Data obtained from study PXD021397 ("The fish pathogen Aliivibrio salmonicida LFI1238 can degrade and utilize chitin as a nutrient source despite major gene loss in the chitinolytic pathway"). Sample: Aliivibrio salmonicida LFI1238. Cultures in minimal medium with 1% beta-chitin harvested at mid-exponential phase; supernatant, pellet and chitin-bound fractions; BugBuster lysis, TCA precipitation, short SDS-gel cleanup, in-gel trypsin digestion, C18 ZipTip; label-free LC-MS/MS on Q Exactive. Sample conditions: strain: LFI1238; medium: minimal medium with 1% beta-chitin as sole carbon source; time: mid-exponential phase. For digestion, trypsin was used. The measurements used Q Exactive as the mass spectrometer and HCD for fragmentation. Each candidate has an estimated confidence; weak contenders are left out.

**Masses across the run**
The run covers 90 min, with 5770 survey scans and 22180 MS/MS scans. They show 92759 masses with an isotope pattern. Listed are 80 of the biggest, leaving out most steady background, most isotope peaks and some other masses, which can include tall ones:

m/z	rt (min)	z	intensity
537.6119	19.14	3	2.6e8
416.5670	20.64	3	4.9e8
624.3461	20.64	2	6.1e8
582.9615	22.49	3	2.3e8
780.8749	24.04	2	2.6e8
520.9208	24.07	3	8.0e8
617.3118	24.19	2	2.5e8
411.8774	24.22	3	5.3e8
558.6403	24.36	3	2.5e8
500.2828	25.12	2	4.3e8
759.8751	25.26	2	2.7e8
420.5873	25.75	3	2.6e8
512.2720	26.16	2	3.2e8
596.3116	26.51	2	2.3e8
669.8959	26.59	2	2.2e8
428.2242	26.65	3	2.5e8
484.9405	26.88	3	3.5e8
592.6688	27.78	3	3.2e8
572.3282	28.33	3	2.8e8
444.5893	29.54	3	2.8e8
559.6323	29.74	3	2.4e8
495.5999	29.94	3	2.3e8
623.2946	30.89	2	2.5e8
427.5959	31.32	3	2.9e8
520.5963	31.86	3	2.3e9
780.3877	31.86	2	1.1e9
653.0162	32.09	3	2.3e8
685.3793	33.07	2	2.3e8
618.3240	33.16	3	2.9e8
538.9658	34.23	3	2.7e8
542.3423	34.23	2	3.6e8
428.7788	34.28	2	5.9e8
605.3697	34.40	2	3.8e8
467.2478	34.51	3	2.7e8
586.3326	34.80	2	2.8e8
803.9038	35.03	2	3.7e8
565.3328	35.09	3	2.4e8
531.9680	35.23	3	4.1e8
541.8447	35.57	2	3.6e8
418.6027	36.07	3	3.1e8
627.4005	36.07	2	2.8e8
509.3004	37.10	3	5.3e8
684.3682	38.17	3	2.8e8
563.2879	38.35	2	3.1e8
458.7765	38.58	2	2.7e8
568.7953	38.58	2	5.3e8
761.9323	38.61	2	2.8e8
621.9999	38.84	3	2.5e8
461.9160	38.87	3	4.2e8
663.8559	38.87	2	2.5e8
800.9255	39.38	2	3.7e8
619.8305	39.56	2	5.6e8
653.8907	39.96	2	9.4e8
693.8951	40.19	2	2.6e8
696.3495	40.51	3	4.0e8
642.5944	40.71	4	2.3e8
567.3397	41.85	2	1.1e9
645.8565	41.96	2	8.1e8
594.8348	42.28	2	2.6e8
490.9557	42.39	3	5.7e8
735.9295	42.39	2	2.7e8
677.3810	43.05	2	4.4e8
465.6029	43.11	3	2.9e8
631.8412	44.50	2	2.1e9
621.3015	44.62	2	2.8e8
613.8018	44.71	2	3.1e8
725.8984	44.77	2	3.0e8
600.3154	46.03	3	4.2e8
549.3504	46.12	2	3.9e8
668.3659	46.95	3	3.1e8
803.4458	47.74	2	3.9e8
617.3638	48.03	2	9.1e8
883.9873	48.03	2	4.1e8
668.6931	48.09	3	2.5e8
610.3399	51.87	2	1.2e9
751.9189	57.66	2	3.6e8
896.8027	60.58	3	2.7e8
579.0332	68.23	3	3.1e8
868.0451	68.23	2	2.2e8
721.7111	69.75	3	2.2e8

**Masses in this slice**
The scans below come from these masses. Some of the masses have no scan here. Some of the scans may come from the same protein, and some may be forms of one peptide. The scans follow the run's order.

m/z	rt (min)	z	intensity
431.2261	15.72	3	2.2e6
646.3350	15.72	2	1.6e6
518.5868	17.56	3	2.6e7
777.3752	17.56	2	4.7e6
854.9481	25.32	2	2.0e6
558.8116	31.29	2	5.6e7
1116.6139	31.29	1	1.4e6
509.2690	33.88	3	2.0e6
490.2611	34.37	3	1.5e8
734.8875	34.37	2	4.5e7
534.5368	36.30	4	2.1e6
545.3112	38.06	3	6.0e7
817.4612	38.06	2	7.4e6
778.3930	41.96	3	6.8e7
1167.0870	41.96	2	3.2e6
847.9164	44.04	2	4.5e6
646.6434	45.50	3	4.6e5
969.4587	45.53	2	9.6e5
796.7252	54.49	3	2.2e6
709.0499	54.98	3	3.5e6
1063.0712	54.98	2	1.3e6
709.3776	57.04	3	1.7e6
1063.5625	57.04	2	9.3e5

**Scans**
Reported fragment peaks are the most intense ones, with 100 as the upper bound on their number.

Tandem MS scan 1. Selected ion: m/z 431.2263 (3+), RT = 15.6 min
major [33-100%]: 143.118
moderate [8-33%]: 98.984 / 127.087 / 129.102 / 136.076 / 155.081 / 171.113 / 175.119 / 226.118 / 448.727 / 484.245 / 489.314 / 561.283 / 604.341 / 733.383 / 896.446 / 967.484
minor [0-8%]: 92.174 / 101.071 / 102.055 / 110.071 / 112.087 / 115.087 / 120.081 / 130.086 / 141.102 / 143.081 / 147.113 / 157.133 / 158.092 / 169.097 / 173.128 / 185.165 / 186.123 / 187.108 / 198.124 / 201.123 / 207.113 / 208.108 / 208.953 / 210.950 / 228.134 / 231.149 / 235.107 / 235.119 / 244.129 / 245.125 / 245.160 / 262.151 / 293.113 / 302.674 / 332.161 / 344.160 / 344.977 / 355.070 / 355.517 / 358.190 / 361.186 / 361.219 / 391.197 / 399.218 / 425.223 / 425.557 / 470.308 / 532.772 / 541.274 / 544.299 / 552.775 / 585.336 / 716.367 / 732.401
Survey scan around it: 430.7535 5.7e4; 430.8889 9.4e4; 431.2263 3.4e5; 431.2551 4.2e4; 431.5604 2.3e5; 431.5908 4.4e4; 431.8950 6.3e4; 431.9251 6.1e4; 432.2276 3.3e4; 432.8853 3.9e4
Top candidate: GIGPAYEDKVSR
Confidence: 99%
Next best: none
From: Adenylosuccinate synthetase (purA, B6EMQ2)
Identified fragments: 143.118 a2, 127.087 int GP-28, 155.081 int GP, 561.283 y10^2, 171.113 b2, 226.118 int GPA, 733.383 y6, 136.076 imm(Y), 896.446 y7, 489.314 y4, 604.341 y5, 448.727 y7^2, 484.245 y8^2, 175.119 y1, 967.484 y8, 361.219 y3, 262.151 y2, 141.102 int PA-28, 355.517 y9^3, 532.772 y9^2, 169.097 int PA, 207.113 int AY-28, 228.134 b3, 302.674 y5^2, 235.107 int AY, 102.055 imm(E), 293.113 int YE, 425.557 precursor-18^3 iso1, 425.223 precursor-18^3, 244.129 int DK, 112.087 imm(R-17), 187.108 int VS, 158.092 y1-17, 552.775 y10-17^2, 358.190 y6-18^2, 245.160 y4^2, 332.161 int PAY, 245.125 y2-17, 541.274 b6-18

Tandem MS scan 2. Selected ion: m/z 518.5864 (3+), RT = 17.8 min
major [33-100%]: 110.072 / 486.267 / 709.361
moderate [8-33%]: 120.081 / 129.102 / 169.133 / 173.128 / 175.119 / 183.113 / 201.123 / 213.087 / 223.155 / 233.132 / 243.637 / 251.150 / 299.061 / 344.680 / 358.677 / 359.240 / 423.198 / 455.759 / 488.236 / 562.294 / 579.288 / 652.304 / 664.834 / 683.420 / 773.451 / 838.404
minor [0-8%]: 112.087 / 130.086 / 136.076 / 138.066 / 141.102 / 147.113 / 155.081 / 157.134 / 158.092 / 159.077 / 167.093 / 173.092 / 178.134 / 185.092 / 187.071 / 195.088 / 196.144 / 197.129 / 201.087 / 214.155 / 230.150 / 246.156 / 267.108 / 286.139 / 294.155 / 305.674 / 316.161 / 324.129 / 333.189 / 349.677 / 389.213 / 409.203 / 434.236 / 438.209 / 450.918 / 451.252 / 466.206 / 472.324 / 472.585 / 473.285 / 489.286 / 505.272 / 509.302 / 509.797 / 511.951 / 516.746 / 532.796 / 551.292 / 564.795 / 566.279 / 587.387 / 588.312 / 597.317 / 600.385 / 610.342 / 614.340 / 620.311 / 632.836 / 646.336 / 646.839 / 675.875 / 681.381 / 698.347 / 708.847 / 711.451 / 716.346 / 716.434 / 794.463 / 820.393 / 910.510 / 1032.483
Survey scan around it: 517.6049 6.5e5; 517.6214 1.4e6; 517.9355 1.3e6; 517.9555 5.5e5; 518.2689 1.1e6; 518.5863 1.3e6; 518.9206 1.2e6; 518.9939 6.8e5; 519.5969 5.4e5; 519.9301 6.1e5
Top candidate: HLGDVGHEFGATTGR
Confidence: 99%
Next best: none
From: Adenylosuccinate synthetase (purA, B6EMQ2)
Identified fragments: 110.072 imm(H), 709.361 y7, 120.081 imm(F), 223.155 a2, 562.294 y6, 175.119 y1, 251.150 b2, 423.198 b4, 838.404 y8, 358.677 b7^2, 579.288 b6, 488.236 y9^2, 652.304 y13^2, 434.236 y4, 155.081 int AT-18, 158.092 y1-17, 195.088 int GH, 566.279 y11^2, 708.847 y14^2, 173.092 int AT, 1032.483 y10, 516.746 y10^2, 820.393 y8-18, 167.093 int GH-28, 551.292 a6, 505.272 y5, 286.139 int LGD, 294.155 int VGH, 267.108 int HE, 316.161 y3-17, 716.346 b7, 324.129 int GHE, 112.087 imm(R-17), 333.189 y3, 159.077 int TG

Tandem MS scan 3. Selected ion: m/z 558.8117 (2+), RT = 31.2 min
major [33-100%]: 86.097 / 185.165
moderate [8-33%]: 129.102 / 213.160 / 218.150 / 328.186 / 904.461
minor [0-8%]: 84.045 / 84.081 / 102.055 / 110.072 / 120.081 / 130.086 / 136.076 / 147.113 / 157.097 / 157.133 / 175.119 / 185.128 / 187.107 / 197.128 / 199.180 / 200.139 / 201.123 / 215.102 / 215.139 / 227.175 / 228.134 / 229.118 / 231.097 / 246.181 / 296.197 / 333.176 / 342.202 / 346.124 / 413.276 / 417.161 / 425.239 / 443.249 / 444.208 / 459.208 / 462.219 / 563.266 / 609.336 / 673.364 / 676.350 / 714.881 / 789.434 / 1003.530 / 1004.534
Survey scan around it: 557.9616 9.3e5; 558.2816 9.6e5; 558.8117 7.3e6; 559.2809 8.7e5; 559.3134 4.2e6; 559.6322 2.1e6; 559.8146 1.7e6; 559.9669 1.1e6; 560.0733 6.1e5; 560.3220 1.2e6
Top candidate: IVDLLTEDAK
Confidence: 99%
Next best: none
From: Adenylosuccinate synthetase (purA, B6EMQ2)
Identified fragments: 86.097 imm(L/I), 185.165 a2, 213.160 b2, 328.186 b3, 129.102 y1-18, 218.150 y2, 904.461 y8, 563.266 y5, 229.118 int DL, 333.176 y3, 147.113 y1, 676.350 y6, 201.123 y2-17, 84.081 imm(K-17), 346.124 int TED, 342.202 int DLL, 462.219 y4, 789.434 y7, 130.086 y1-17, 199.180 int LL-28, 215.139 int LT, 231.097 int TE, 84.045 imm(E-18), 200.139 y2-18, 227.175 int LL, 459.208 int LTED, 444.208 y4-18, 102.055 imm(E), 443.249 int DLLT, 187.107 int VD-28, 1004.534 y9 iso1, 215.102 int VD, 197.128 int LT-18, 1003.530 y9, 417.161 int TEDA

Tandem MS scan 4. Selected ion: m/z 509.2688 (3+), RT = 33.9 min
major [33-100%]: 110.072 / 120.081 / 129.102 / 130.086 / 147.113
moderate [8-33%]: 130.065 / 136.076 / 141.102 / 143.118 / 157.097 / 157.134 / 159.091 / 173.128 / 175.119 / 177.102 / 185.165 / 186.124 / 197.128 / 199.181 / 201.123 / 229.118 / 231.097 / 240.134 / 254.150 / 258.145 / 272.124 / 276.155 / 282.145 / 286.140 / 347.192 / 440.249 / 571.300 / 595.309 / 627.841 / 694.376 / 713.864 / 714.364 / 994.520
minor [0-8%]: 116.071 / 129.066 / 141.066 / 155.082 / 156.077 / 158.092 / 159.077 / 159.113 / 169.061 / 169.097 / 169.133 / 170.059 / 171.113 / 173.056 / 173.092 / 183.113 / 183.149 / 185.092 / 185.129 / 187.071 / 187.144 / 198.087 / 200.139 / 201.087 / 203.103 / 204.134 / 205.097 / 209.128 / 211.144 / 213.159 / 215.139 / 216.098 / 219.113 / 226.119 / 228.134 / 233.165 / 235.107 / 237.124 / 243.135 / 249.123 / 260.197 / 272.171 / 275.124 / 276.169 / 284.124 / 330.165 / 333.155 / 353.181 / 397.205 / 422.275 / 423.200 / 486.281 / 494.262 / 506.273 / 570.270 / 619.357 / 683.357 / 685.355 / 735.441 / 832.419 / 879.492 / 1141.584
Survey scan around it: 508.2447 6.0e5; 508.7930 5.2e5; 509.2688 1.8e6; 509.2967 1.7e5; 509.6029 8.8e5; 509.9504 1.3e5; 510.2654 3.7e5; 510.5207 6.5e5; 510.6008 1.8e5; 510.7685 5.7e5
Top candidate: VGDLFDK[Carbamidomethyl]VTFAEK
Confidence: 90%
Next best: none
From: Adenylosuccinate synthetase (purA, B6EMQ2)
Identified fragments: 120.081 imm(F), 129.102 a2, 147.113 y1, 130.086 y1-17, 201.123 int VT, 258.145 y2-18, 157.097 b2, 595.309 y5, 286.140 int GDL, 714.364 y12^2 iso1, 713.864 y12^2, 994.520 y8, 571.300 y9^2, 694.376 y6, 229.118 int DL, 272.124 b3, 276.155 y2, 627.841 y10^2, 173.128 int VT-28, 347.192 y3, 440.249 y7^2, 201.087 int AE, 494.262 y4, 1141.584 y9, 879.492 y7, 183.113 int VT-18, 685.355 y11^2, 832.419 b7, 219.113 int FA, 173.092 int AE-28, 173.056 int GD, 249.123 int TF, 330.165 y3-17

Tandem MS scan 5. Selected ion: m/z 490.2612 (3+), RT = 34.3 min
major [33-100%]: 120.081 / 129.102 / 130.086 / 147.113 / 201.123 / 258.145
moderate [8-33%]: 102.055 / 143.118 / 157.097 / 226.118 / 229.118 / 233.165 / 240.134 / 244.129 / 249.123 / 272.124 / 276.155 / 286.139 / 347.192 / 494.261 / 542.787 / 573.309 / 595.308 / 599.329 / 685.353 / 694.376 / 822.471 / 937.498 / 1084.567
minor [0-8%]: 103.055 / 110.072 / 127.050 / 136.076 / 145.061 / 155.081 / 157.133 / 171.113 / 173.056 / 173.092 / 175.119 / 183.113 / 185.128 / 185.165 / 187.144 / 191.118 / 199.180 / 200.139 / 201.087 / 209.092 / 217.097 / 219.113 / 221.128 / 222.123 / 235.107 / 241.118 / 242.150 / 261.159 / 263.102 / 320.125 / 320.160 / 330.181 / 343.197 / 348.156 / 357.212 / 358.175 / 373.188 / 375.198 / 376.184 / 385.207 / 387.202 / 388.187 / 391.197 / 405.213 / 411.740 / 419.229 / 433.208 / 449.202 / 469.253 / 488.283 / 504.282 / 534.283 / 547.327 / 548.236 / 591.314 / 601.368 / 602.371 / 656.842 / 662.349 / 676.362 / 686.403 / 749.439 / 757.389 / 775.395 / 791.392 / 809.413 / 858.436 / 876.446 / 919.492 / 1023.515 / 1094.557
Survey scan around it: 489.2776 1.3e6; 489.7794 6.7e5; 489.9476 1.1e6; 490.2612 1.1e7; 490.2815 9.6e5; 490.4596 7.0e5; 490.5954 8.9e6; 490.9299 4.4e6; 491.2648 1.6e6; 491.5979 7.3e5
Against scan 4, the neutral mass is about 57.02 Da lighter. Recurring here: that scan's b2, b3, y1, y2, y3, y4, y5 and y6. Moved by the same mass, divided by the ion's charge: that scan's b7 to 775.395, y7 to 822.471, y7^2 to 411.740, y8 to 937.498, y9 to 1084.567.
Top candidate: VGDLFDKVTFAEK
Confidence: 99%
Next best: none
From: Adenylosuccinate synthetase (purA, B6EMQ2)
Identified fragments: 129.102 a2, 120.081 imm(F), 147.113 y1, 130.086 y1-17, 201.123 int VT, 258.145 y2-18, 595.308 y5, 286.139 int GDL, 685.353 y12^2, 157.097 b2, 694.376 y6, 937.498 y8, 272.124 b3, 542.787 y9^2, 347.192 y3, 599.329 y10^2, 276.155 y2, 494.261 y4, 822.471 y7, 229.118 int DL, 244.129 a3, 233.165 int LF-28, 102.055 imm(E), 1084.567 y9, 249.123 int TF, 376.184 int DLF, 183.113 int VT-18, 221.128 int TF-28, 261.159 int LF, 775.395 b7, 201.087 int AE, 469.253 y8^2, 411.740 y7^2, 320.160 int TFA, 173.056 int GD, 656.842 y11^2, 391.197 int FDK, 357.212 a4, 191.118 int FA-28, 676.362 y6-18, 263.102 int FD, 219.113 int FA, 449.202 int TFAE, 757.389 b7-18, 235.107 int FD-28, 504.282 int LFDK, 433.208 int GDLF, 343.197 int DKV, 385.207 b4, 173.092 int AE-28, 919.492 y8-18, 419.229 int VTFA, 348.156 int FAE, 145.061 int GD-28

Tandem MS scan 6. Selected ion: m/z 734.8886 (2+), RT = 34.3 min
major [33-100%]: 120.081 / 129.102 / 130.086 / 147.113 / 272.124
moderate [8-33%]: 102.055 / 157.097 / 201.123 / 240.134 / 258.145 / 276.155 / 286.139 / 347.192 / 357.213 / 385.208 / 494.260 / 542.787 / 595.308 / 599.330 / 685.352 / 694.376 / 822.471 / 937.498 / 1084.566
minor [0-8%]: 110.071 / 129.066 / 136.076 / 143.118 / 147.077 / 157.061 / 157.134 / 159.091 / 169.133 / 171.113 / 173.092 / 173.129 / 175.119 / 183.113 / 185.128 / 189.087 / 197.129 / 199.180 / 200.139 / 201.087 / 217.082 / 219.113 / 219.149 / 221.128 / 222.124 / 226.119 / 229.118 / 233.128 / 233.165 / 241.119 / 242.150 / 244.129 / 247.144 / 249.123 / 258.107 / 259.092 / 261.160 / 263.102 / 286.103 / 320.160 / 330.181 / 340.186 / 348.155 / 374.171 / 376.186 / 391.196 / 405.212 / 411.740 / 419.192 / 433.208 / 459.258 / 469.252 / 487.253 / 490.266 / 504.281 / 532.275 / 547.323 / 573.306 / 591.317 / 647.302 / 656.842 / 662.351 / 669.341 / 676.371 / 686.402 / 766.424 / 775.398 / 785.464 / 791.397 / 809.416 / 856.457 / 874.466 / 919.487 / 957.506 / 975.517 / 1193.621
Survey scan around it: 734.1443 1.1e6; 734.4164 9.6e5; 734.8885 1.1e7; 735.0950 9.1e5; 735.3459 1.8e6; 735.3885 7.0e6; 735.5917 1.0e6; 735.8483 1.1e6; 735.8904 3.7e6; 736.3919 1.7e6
Same neutral mass as scan 5, at another charge and at about the same time. Recurring here: scan 5's y7^2, y8, y8^2, y9, y9^2, y10^2, y11^2 and y12^2.
Top candidate: VGDLFDKVTFAEK
Confidence: 99%
Next best: none
From: Adenylosuccinate synthetase (purA, B6EMQ2)
Identified fragments: 272.124 b3, 129.102 a2, 120.081 imm(F), 147.113 y1, 130.086 y1-17, 258.145 y2-18, 357.213 a4, 937.498 y8, 595.308 y5, 1084.566 y9, 347.192 y3, 286.139 int GDL, 201.123 int VT, 157.097 b2, 276.155 y2, 694.376 y6, 685.352 y12^2, 822.471 y7, 494.260 y4, 102.055 imm(E), 599.330 y10^2, 542.787 y9^2, 385.208 b4, 233.165 int LF-28, 229.118 int DL, 244.129 a3, 775.398 b7, 656.842 y11^2, 433.208 int GDLF, 249.123 int TF, 874.466 b8, 504.281 a5, 201.087 int AE, 261.160 int LF, 856.457 b8-18, 647.302 b6, 376.186 int DLF, 975.517 b9, 320.160 int TFA, 219.113 int FA, 391.196 int FDK, 221.128 int TF-28, 183.113 int VT-18, 532.275 b5, 957.506 b9-18, 490.266 int FDKV, 469.252 y8^2, 919.487 y8-18, 173.129 int VT-28, 676.371 y6-18, 173.092 int AE-28, 348.155 int FAE, 411.740 y7^2, 263.102 int FD, 1193.621 b11

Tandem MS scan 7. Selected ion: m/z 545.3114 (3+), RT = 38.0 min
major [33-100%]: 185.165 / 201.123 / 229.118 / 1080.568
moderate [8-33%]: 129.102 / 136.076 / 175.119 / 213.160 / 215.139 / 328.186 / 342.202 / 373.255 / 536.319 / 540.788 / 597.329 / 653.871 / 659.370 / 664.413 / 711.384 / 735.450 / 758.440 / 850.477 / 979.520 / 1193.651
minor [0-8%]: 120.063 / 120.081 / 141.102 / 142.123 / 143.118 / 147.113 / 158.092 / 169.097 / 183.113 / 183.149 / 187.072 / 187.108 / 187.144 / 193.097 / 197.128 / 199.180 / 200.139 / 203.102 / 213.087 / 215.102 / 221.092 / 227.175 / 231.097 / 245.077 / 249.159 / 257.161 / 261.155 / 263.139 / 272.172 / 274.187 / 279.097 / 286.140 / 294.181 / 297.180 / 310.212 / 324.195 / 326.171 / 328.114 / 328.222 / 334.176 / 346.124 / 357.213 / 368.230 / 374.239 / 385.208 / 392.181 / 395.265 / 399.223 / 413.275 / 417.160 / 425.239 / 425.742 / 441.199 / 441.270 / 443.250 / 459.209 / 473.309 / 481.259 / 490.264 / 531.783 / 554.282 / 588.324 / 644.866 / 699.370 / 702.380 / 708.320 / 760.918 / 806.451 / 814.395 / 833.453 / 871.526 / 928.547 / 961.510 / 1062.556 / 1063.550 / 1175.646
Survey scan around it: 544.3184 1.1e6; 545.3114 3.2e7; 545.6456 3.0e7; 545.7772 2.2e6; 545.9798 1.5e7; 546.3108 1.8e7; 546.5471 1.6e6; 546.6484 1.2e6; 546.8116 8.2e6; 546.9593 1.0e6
Against scan 3, the neutral mass is about 517.30 Da heavier. Shared peaks include scan 3's b2 and b3. Moved by the same mass: scan 3's y1 to 664.413 (y5 here), y2 to 735.450 (y6 here), y3 to 850.477 (y7 here), y4 to 979.520 (y8 here), y5 to 1080.568 (y9 here).
Top candidate: IVDLLTEDAKYVVR
Confidence: 99%
Next best: none
From: Adenylosuccinate synthetase (purA, B6EMQ2)
Identified fragments: 185.165 a2, 201.123 int DL-28, 1080.568 y9, 229.118 int DL, 540.788 y9^2, 328.186 b3, 850.477 y7, 735.450 y6, 213.160 b2, 536.319 y4, 979.520 y8, 597.329 y10^2, 136.076 imm(Y), 711.384 y12^2, 175.119 y1, 342.202 int DLL, 664.413 y5, 1193.651 y10, 653.871 y11^2, 215.139 int LT, 373.255 y3, 199.180 int LL-28, 346.124 int TED, 490.264 y8^2, 215.102 int VD, 760.918 y13^2, 274.187 y2, 425.742 y7^2, 231.097 int TE, 588.324 y10-18^2, 203.102 int TE-28, 481.259 y8-18^2, 187.144 int LT-28, 531.783 y9-18^2, 197.128 int LT-18, 443.250 int DLLT, 702.380 y12-18^2, 227.175 int LL, 1063.550 y9-17, 368.230 y6^2, 961.510 y8-18, 644.866 y11-18^2, 413.275 a4, 417.160 int TEDA, 459.209 int LTED, 1062.556 y9-18, 200.139 int AK, 441.270 b4, 257.161 y2-17, 328.222 int LLT, 245.077 int ED, 213.087 int TE-18, 328.114 int TED-18, 1175.646 y10-18, 324.195 y5-17^2, 187.108 int VD-28, 310.212 int LLT-18, 833.453 y7-17, 263.139 int YV, 187.072 int DA, 158.092 y1-17

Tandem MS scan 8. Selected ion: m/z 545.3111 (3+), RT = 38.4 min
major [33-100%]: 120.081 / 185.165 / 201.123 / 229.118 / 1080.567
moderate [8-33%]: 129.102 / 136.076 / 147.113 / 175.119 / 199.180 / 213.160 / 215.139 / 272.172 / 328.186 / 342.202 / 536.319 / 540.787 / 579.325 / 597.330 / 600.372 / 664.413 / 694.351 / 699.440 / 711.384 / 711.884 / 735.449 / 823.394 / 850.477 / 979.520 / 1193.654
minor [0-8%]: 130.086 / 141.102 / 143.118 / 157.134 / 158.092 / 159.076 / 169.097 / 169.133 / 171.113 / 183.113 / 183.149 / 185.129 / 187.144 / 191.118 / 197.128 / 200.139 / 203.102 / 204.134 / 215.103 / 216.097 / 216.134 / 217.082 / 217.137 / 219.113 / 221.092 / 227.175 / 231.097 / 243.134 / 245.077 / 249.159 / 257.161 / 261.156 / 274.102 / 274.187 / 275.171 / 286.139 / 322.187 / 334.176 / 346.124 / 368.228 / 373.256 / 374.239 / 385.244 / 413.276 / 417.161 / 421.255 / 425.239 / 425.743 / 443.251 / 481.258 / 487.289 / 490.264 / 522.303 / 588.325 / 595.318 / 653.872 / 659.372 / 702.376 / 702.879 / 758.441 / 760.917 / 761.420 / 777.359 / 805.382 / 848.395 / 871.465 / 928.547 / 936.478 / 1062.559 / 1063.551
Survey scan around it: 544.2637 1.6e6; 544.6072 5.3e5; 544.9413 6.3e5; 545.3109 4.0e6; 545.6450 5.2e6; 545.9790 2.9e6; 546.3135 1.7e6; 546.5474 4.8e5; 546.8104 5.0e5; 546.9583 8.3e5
Same precursor as scan 7 and at about the same time. The peaks in common include scan 7's y8^2, y9, y9^2, y10, y10^2, y11^2, y12^2 and y13^2.
Top candidate: IVDLLTEDAKYVVR
Confidence: 99%
Next best: none
From: Adenylosuccinate synthetase (purA, B6EMQ2)
Identified fragments: 185.165 a2, 201.123 int DL-28, 229.118 int DL, 1080.567 y9, 175.119 y1, 213.160 b2, 136.076 imm(Y), 979.520 y8, 540.787 y9^2, 328.186 b3, 850.477 y7, 536.319 y4, 597.330 y10^2, 735.449 y6, 711.884 y12^2 iso1, 711.384 y12^2, 215.139 int LT, 199.180 int LL-28, 664.413 y5, 1193.654 y10, 342.202 int DLL, 373.256 y3, 215.103 int VD, 346.124 int TED, 227.175 int LL, 197.128 int LT-18, 761.420 y13^2 iso1, 653.872 y11^2, 203.102 int TE-28, 187.144 int LT-28, 490.264 y8^2, 760.917 y13^2, 588.325 y10-18^2, 274.187 y2, 425.743 y7^2, 231.097 int TE, 481.258 y8-18^2, 443.251 int DLLT, 158.092 y1-17, 368.228 y6^2, 245.077 int ED, 217.082 int ED-28, 702.879 y12-18^2 iso1, 200.139 int AK, 417.161 int TEDA, 702.376 y12-18^2, 257.161 y2-17, 1063.551 y9-17, 1062.559 y9-18

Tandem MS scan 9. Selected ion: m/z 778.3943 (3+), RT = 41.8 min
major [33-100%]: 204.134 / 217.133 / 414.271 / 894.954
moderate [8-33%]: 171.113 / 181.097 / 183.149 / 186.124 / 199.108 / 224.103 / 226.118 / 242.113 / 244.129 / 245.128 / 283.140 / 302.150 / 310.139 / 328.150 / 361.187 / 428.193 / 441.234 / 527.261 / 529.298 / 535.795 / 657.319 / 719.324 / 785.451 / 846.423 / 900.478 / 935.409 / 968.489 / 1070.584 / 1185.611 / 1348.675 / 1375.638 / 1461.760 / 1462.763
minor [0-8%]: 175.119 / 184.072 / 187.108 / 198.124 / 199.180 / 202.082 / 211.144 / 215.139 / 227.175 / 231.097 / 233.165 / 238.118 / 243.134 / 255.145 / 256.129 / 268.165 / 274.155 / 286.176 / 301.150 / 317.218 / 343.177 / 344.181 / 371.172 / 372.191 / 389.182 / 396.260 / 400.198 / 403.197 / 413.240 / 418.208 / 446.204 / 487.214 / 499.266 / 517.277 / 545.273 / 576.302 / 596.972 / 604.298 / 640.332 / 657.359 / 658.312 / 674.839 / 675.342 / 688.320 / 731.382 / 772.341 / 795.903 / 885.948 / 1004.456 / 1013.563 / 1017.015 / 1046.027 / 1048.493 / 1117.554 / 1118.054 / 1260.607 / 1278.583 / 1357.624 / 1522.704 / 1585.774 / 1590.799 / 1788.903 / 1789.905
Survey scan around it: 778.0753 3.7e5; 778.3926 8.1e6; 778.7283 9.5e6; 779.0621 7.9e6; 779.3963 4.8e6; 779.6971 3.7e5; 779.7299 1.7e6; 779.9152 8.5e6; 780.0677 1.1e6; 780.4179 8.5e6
Top candidate: VGSGPFPTELYDGLDKQDPIGK
Confidence: 99%
Next best: none
From: Adenylosuccinate synthetase (purA, B6EMQ2)
Identified fragments: 414.271 y4, 894.954 y16^2, 204.134 y2, 217.133 int PF-28, 1070.584 y10, 328.150 int PTE, 1185.611 y11, 1348.675 y12, 441.234 int PTEL, 310.139 int PTE-18, 245.128 int PF, 900.478 y8, 785.451 y7, 199.108 int PT, 242.113 int SGP, 719.324 int PTELYD, 224.103 int SGP-18, 183.149 int PI-28, 968.489 y17^2, 186.124 y2-18, 527.261 b6-18, 181.097 int PT-18, 171.113 int GL, 302.150 int GPF, 244.129 b3, 529.298 y5, 283.140 b4-18, 226.118 b3-18, 846.423 y15^2, 535.795 y10^2, 1462.763 y13 iso1, 1461.760 y13, 317.218 y3, 1789.905 y16 iso1, 885.948 y16-18^2, 795.903 y14^2, 517.277 a6, 1118.054 y21^2 iso1, 211.144 int PI, 1017.015 y18^2, 1788.903 y16, 657.359 y6, 231.097 int TE, 301.150 b4, 396.260 y4-18, 184.072 int GSG-18, 604.298 int PTELY, 344.181 int TEL, 487.214 int DKQD, 268.165 int PIG, 731.382 y13^2, 243.134 int EL, 1117.554 y21^2, 187.108 y2-17, 372.191 int DKQ, 545.273 b6, 640.332 y6-17, 675.342 y12^2 iso1, 1590.799 y14, 674.839 y12^2, 389.182 int SGPF, 1013.563 y9, 215.139 int EL-28, 202.082 int GSG

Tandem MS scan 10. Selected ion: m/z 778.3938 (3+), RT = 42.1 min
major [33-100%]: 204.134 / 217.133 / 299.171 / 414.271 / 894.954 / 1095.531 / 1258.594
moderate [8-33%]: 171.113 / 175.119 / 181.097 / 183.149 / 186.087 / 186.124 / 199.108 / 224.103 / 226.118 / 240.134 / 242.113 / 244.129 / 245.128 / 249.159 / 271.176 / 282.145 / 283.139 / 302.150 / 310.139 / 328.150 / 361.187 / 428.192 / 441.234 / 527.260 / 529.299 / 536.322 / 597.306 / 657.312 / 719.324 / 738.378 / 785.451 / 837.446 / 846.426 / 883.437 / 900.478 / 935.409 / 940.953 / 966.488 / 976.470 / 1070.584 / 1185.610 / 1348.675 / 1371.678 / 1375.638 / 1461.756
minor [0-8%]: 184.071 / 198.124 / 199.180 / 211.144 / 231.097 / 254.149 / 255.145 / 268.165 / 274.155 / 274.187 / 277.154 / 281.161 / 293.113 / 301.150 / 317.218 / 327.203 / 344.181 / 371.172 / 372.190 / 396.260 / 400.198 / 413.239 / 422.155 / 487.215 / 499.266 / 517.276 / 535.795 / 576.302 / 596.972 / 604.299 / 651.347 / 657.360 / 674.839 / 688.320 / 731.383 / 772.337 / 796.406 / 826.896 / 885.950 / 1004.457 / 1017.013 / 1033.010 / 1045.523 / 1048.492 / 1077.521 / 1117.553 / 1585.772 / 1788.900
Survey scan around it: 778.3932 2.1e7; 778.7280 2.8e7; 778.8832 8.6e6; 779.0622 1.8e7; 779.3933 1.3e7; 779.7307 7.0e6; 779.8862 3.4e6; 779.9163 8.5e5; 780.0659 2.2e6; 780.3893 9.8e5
Same precursor as scan 9 and at about the same time. Shared peaks include scan 9's y12^2, y13, y13^2, y15^2, y16, y16^2, y18^2 and y21^2.
Top candidate: VGSGPFPTELYDGLDKQDPIGK
Confidence: 99%
Next best: none
From: Adenylosuccinate synthetase (purA, B6EMQ2)
Identified fragments: 414.271 y4, 894.954 y16^2, 204.134 y2, 1070.584 y10, 328.150 int PTE, 1348.675 y12, 1185.610 y11, 441.234 int PTEL, 310.139 int PTE-18, 719.324 int PTELYD, 242.113 int SGP, 785.451 y7, 900.478 y8, 224.103 int SGP-18, 529.299 y5, 186.124 y2-18, 846.426 y15^2, 527.260 b6-18, 244.129 b3, 226.118 b3-18, 302.150 int GPF, 283.139 b4-18, 1461.756 y13, 535.795 y10^2, 885.950 y16-18^2, 317.218 y3, 1017.013 y18^2, 1788.900 y16, 1117.553 y21^2, 396.260 y4-18, 301.150 b4, 731.383 y13^2, 1045.523 y19^2, 487.215 int DKQD, 657.360 y6, 344.181 int TEL, 674.839 y12^2, 604.299 int PTELY, 372.190 int DKQ, 268.165 int PIG

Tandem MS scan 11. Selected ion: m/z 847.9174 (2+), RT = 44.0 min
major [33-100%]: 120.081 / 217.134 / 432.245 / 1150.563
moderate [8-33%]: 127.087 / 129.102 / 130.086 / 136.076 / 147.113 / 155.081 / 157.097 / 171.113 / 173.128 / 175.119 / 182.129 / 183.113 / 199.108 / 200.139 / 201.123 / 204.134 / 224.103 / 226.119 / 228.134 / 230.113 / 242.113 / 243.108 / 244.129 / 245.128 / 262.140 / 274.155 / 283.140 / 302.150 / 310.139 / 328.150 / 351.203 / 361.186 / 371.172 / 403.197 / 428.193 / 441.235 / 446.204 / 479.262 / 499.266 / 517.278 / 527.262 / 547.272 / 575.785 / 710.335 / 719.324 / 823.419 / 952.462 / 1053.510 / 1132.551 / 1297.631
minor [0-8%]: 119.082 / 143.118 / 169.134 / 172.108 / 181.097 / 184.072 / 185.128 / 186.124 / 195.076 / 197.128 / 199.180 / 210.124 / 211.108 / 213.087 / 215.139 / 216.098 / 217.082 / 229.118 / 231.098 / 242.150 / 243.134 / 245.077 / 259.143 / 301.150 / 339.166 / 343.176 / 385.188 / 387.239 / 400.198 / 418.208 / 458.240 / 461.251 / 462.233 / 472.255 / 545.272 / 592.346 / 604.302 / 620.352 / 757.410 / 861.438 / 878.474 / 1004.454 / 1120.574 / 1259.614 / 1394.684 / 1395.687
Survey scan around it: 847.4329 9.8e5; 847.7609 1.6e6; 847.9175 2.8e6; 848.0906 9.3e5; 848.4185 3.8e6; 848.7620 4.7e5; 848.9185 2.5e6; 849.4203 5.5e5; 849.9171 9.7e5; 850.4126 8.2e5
Relative to scan 10, the neutral mass is about 638.34 Da lighter. Shared peaks include scan 10's b3 and b4. Shifted by that mass: that scan's y7 to 147.113 (y1 here), y8 to 262.140 (y2 here), y10 to 432.245 (y4 here), y11 to 547.272 (y5 here), y12 to 710.335 (y6 here).
Top candidate: VGSGPFPTELYDGLDK
Confidence: 99%
Next best: none
From: Adenylosuccinate synthetase (purA, B6EMQ2)
Identified fragments: 1150.563 y10, 120.081 imm(F), 432.245 y4, 129.102 a2, 262.140 y2, 302.150 int GPF, 710.335 y6, 547.272 y5, 147.113 y1, 575.785 y10^2, 136.076 imm(Y), 823.419 y7, 242.113 int SGP, 1053.510 y9, 527.262 y9^2, 224.103 int SGP-18, 130.086 y1-17, 157.097 b2, 719.324 int PTELYD, 328.150 int PTE, 952.462 y8, 283.140 b4-18, 226.119 b3-18, 441.235 int PTEL, 517.278 a6, 1132.551 y10-18, 1297.631 y11, 310.139 int PTE-18, 244.129 b3, 604.302 int PTELY, 1395.687 y12 iso1, 1394.684 y12, 301.150 b4, 545.272 b6

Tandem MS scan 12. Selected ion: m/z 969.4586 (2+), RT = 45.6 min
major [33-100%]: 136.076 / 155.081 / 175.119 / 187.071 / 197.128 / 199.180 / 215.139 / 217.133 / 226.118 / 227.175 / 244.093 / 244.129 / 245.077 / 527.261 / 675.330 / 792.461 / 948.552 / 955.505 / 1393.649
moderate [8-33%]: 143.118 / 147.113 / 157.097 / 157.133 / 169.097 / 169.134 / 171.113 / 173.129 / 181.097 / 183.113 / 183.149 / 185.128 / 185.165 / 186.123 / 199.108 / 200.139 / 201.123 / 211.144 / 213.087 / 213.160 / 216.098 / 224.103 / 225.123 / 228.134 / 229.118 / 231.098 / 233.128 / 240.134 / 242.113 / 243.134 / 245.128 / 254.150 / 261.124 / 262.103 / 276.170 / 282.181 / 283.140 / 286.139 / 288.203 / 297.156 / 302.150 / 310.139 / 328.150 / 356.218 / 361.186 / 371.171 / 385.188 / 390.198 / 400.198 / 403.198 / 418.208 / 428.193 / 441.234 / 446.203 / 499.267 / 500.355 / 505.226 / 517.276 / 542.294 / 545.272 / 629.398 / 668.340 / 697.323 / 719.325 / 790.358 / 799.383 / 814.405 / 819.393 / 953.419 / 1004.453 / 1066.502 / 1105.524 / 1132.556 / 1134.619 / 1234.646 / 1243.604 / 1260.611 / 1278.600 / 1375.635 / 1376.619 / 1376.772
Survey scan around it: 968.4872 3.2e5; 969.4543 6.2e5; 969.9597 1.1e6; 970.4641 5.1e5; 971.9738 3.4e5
Relative to scan 11, the neutral mass is about 243.08 Da heavier. Recurring here: that scan's b2, b3 and b6. Moved by the same mass: that scan's y1 to 390.198 (y3 here), y2 to 505.226 (y4 here), y4 to 675.330 (y6 here), y5 to 790.358 (y7 here), y6 to 953.419 (y8 here).
Top candidate: VGSGPFPTELYDGLDKQD
Confidence: 99%
Next best: none
From: Adenylosuccinate synthetase (purA, B6EMQ2)
Identified fragments: 1393.649 y12, 244.093 y2-18, 136.076 imm(Y), 226.118 b3-18, 675.330 y6, 244.129 b3, 527.261 b6-18, 245.077 y2-17, 262.103 y2, 390.198 y3, 302.150 int GPF, 328.150 int PTE, 505.226 y4, 953.419 y8, 242.113 int SGP, 517.276 a6, 790.358 y7, 224.103 int SGP-18, 441.234 int PTEL, 719.325 int PTELYD, 157.097 b2, 819.393 y14^2, 286.139 int DGL, 1066.502 y9, 545.272 b6, 1375.635 y12-18, 283.140 b4-18, 310.139 int PTE-18, 697.323 y12^2, 1376.619 y12-17

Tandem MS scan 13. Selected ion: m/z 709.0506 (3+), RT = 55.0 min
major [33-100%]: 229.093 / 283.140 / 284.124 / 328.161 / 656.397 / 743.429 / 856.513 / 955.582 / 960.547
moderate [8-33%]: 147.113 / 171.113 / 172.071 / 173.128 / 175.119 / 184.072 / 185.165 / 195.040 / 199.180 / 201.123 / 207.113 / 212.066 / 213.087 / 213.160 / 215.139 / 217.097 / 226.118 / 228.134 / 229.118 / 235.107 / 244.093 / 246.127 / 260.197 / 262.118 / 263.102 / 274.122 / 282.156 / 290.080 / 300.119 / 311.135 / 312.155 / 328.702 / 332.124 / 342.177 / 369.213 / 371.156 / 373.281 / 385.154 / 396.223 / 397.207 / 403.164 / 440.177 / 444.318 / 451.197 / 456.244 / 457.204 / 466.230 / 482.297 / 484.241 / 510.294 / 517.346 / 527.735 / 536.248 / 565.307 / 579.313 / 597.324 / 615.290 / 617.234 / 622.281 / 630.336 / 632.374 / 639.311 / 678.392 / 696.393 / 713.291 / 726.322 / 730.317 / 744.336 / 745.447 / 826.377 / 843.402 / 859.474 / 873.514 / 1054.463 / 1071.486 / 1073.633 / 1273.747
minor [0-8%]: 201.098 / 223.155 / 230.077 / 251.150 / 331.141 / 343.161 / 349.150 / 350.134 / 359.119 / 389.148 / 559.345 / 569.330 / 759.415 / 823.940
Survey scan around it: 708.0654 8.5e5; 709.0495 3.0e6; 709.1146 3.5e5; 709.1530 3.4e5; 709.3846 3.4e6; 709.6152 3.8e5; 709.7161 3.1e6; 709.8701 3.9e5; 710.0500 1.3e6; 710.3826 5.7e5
Top candidate: NNVEC[Carbamidomethyl]IIGNGVVLSPDALLK
Confidence: 99%
Next best: none
From: Adenylosuccinate synthetase (purA, B6EMQ2)
Identified fragments: 229.093 b2, 743.429 y7, 955.582 y9, 856.513 y8, 656.397 y6, 328.161 b3, 284.124 int PDA, 444.318 y4, 212.066 b2-17, 397.207 int PDAL, 1071.486 b10, 185.165 int VL-28, 311.135 b3-17, 371.156 int SPDA, 843.402 b7, 730.317 b6, 201.123 int LS, 260.197 y2, 213.087 int PD, 713.291 b6-17, 213.160 int VL, 172.071 int GN, 373.281 y3, 826.377 b7-17, 457.204 b4, 147.113 y1, 617.234 b5, 290.080 int EC[Carbamidomethyl], 246.127 int C[Carbamidomethyl]I-28, 274.122 int C[Carbamidomethyl]I, 342.177 int IGNG, 300.119 int SPD, 510.294 int PDALL, 1054.463 b10-17, 229.118 int VE, 173.128 int LS-28, 403.164 int EC[Carbamidomethyl]I, 385.154 int EC[Carbamidomethyl]I-18, 328.702 y6^2, 440.177 b4-17, 171.113 int IG, 201.098 a2, 389.148 int VEC[Carbamidomethyl], 559.345 y5, 343.161 int NVE

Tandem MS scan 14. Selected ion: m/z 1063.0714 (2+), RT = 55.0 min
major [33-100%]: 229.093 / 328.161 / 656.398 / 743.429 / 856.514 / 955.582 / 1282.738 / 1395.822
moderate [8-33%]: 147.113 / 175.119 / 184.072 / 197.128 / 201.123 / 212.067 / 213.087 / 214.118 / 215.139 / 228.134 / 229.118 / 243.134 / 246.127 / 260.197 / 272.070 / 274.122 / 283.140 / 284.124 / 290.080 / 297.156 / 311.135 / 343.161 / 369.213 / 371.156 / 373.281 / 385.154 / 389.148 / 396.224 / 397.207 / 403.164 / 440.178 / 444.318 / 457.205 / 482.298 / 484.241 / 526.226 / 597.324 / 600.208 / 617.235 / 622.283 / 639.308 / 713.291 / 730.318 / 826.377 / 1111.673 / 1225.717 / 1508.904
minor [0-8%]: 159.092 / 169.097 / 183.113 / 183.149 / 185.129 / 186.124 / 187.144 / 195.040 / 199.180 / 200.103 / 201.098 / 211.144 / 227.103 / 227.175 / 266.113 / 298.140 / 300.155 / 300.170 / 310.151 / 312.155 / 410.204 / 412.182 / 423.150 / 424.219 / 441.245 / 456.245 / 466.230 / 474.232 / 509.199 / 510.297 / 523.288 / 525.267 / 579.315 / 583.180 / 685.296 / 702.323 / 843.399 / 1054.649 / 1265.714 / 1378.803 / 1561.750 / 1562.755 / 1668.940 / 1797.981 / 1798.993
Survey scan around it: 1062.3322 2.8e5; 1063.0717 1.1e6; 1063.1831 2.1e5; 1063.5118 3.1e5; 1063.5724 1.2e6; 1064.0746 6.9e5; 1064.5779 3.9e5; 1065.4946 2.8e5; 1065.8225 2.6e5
Same neutral mass as scan 13, in a different charge state and at about the same time. The peaks in common include that scan's y1, y2, y3, y4, y6, y7, y8 and y9.
Top candidate: NNVEC[Carbamidomethyl]IIGNGVVLSPDALLK
Confidence: 99%
Next best: none
From: Adenylosuccinate synthetase (purA, B6EMQ2)
Identified fragments: 229.093 b2, 656.398 y6, 328.161 b3, 1282.738 y13, 743.429 y7, 856.514 y8, 955.582 y9, 1395.822 y14, 311.135 b3-17, 444.318 y4, 284.124 int PDA, 1111.673 y11, 457.205 b4, 212.067 b2-17, 397.207 int PDAL, 617.235 b5, 260.197 y2, 730.318 b6, 713.291 b6-17, 290.080 int EC[Carbamidomethyl], 440.178 b4-17, 1225.717 y12, 229.118 int VE, 371.156 int SPDA, 147.113 y1, 213.087 int PD, 389.148 int VEC[Carbamidomethyl], 373.281 y3, 274.122 int C[Carbamidomethyl]I, 201.123 int LS, 385.154 int EC[Carbamidomethyl]I-18, 600.208 b5-17, 403.164 int EC[Carbamidomethyl]I, 246.127 int C[Carbamidomethyl]I-28, 1508.904 y15, 272.070 int EC[Carbamidomethyl]-18, 826.377 b7-17, 343.161 int NVE, 214.118 int NV, 1265.714 y13-17, 199.180 int II-28, 183.113 int LS-18, 1668.940 y16, 843.399 b7, 1054.649 y10, 201.098 a2, 1798.993 y17 iso1, 227.175 int II, 300.170 a3, 300.155 int DAL, 186.124 int NV-28, 702.323 a6, 310.151 b3-18, 185.129 int AL, 1378.803 y14-17, 1797.981 y17

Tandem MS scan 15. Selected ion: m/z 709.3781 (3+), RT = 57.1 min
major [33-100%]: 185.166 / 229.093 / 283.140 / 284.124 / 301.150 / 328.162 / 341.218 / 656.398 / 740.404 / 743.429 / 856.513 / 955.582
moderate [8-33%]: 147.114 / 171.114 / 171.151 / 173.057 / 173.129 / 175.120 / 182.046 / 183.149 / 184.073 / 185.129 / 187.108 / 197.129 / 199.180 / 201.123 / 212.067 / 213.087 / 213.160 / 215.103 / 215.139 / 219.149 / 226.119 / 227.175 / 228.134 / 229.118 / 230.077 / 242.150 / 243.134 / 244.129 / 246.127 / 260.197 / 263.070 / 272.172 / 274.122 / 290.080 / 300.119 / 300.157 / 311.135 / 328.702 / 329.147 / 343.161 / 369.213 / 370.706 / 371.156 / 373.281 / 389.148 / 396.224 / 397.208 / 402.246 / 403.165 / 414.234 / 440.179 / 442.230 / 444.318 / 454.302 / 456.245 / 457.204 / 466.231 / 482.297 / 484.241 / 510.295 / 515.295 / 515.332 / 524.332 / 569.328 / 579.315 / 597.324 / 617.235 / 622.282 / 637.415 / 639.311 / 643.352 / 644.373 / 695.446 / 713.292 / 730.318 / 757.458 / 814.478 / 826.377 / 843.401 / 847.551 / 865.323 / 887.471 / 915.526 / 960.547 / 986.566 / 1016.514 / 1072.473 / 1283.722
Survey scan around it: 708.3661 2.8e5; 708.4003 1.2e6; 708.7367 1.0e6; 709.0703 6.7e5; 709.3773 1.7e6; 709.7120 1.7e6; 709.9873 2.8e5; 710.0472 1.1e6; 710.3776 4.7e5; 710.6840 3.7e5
Relative to scan 13, the neutral mass is about 0.98 Da heavier. The peaks in common include that scan's y2, y3, y4, y6, y6^2, y7, y8 and y9. Moved by the same mass: that scan's b10 to 1072.473.
Top candidate: NNVEC[Carbamidomethyl]IIGN[Deamidated]GVVLSPDALLK
Confidence: 95%
Next best: none
From: Adenylosuccinate synthetase (purA, B6EMQ2)
Identified fragments: 743.429 y7, 856.513 y8, 656.398 y6, 955.582 y9, 229.093 b2, 284.124 int PDA, 328.162 b3, 397.208 int PDAL, 444.318 y4, 730.318 b6, 713.292 b6-17, 212.067 b2-17, 457.204 b4, 311.135 b3-17, 260.197 y2, 147.114 y1, 617.235 b5, 371.156 int SPDA, 230.077 int GN[Deamidated]G, 343.161 int NVE, 826.377 b7-17, 843.401 b7, 328.702 y6^2, 510.295 int PDALL, 373.281 y3, 1283.722 y13, 403.165 int EC[Carbamidomethyl]I, 329.147 int GN[Deamidated]GV, 300.157 int DAL, 1072.473 b10, 389.148 int VEC[Carbamidomethyl], 300.119 int SPD, 440.179 b4-17

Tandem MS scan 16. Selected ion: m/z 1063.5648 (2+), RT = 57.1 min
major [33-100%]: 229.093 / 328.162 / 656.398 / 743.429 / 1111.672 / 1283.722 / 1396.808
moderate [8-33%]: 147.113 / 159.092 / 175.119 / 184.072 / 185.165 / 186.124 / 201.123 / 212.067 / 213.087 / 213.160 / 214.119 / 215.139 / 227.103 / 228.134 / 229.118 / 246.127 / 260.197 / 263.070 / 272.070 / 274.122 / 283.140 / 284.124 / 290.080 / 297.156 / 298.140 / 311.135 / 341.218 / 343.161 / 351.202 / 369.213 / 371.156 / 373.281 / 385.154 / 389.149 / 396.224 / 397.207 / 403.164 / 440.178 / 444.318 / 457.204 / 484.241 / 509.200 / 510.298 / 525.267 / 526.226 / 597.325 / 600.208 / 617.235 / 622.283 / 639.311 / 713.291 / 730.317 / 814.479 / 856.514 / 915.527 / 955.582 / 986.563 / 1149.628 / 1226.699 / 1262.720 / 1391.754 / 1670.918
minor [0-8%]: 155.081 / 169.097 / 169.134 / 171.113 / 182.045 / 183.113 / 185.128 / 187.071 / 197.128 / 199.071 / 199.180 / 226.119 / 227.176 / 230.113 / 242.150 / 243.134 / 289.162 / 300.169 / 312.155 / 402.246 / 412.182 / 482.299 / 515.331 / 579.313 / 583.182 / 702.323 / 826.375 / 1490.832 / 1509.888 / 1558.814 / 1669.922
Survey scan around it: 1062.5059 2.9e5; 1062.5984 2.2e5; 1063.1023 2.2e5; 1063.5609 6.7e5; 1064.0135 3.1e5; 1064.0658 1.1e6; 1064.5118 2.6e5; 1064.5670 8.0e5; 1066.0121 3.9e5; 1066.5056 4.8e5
The same neutral mass as scan 15, at another charge and at about the same time. Shared peaks include that scan's y2, y3, y4, y6, y7, y8, y9 and y13.
Top candidate: NNVEC[Carbamidomethyl]IIGN[Deamidated]GVVLSPDALLK
Confidence: 99%
Next best: none
From: Adenylosuccinate synthetase (purA, B6EMQ2)
Identified fragments: 229.093 b2, 328.162 b3, 1283.722 y13, 656.398 y6, 743.429 y7, 1396.808 y14, 1111.672 y11, 311.135 b3-17, 457.204 b4, 856.514 y8, 955.582 y9, 284.124 int PDA, 444.318 y4, 212.067 b2-17, 397.207 int PDAL, 1226.699 y12, 213.087 int PD, 617.235 b5, 147.113 y1, 260.197 y2, 440.178 b4-17, 389.149 int VEC[Carbamidomethyl], 713.291 b6-17, 290.080 int EC[Carbamidomethyl], 730.317 b6, 403.164 int EC[Carbamidomethyl]I, 274.122 int C[Carbamidomethyl]I, 246.127 int C[Carbamidomethyl]I-28, 229.118 int VE, 371.156 int SPDA, 600.208 b5-17, 201.123 int LS, 343.161 int NVE, 213.160 int VL, 385.154 int EC[Carbamidomethyl]I-18, 373.281 y3, 272.070 int EC[Carbamidomethyl]-18, 186.124 int NV-28, 185.165 int VL-28, 214.119 int NV, 1670.918 y16 iso1, 1509.888 y15, 199.180 int II-28, 185.128 int AL, 826.375 b7-17, 171.113 int IG, 187.071 int DA, 1669.922 y16, 227.176 int II, 702.323 a6, 300.169 a3, 183.113 int LS-18

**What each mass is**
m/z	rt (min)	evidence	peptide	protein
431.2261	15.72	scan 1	GIGPAYEDKVSR	purA
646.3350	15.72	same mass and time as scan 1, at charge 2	GIGPAYEDKVSR	purA
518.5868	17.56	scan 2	HLGDVGHEFGATTGR	purA
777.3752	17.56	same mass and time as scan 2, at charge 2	HLGDVGHEFGATTGR	purA
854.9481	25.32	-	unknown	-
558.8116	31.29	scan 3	IVDLLTEDAK	purA
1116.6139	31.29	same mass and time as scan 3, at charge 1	IVDLLTEDAK	purA
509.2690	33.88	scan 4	VGDLFDK[Carbamidomethyl]VTFAEK	purA
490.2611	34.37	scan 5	VGDLFDKVTFAEK	purA
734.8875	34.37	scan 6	VGDLFDKVTFAEK	purA
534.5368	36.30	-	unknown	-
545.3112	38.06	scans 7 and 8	IVDLLTEDAKYVVR	purA
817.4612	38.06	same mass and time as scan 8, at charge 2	IVDLLTEDAKYVVR	purA
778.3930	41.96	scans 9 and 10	VGSGPFPTELYDGLDKQDPIGK	purA
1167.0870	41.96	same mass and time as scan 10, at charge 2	VGSGPFPTELYDGLDKQDPIGK	purA
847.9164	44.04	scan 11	VGSGPFPTELYDGLDK	purA
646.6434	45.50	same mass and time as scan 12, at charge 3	VGSGPFPTELYDGLDKQD	purA
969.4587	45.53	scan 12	VGSGPFPTELYDGLDKQD	purA
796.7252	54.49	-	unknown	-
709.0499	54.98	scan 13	NNVEC[Carbamidomethyl]IIGNGVVLSPDALLK	purA
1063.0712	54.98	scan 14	NNVEC[Carbamidomethyl]IIGNGVVLSPDALLK	purA
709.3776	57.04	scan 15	NNVEC[Carbamidomethyl]IIGN[Deamidated]GVVLSPDALLK	purA
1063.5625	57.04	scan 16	NNVEC[Carbamidomethyl]IIGN[Deamidated]GVVLSPDALLK	purA

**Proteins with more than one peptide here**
- Scans 1, 2, 3, 4, 5, 6, 7, 8, 9, 10, 11, 12, 13, 14, 15 and 16: 9 peptides of Adenylosuccinate synthetase (purA, B6EMQ2). These scans cover residues 20-33, 63-82, 133-144, 149-161 and 274-310 of its 438 residues.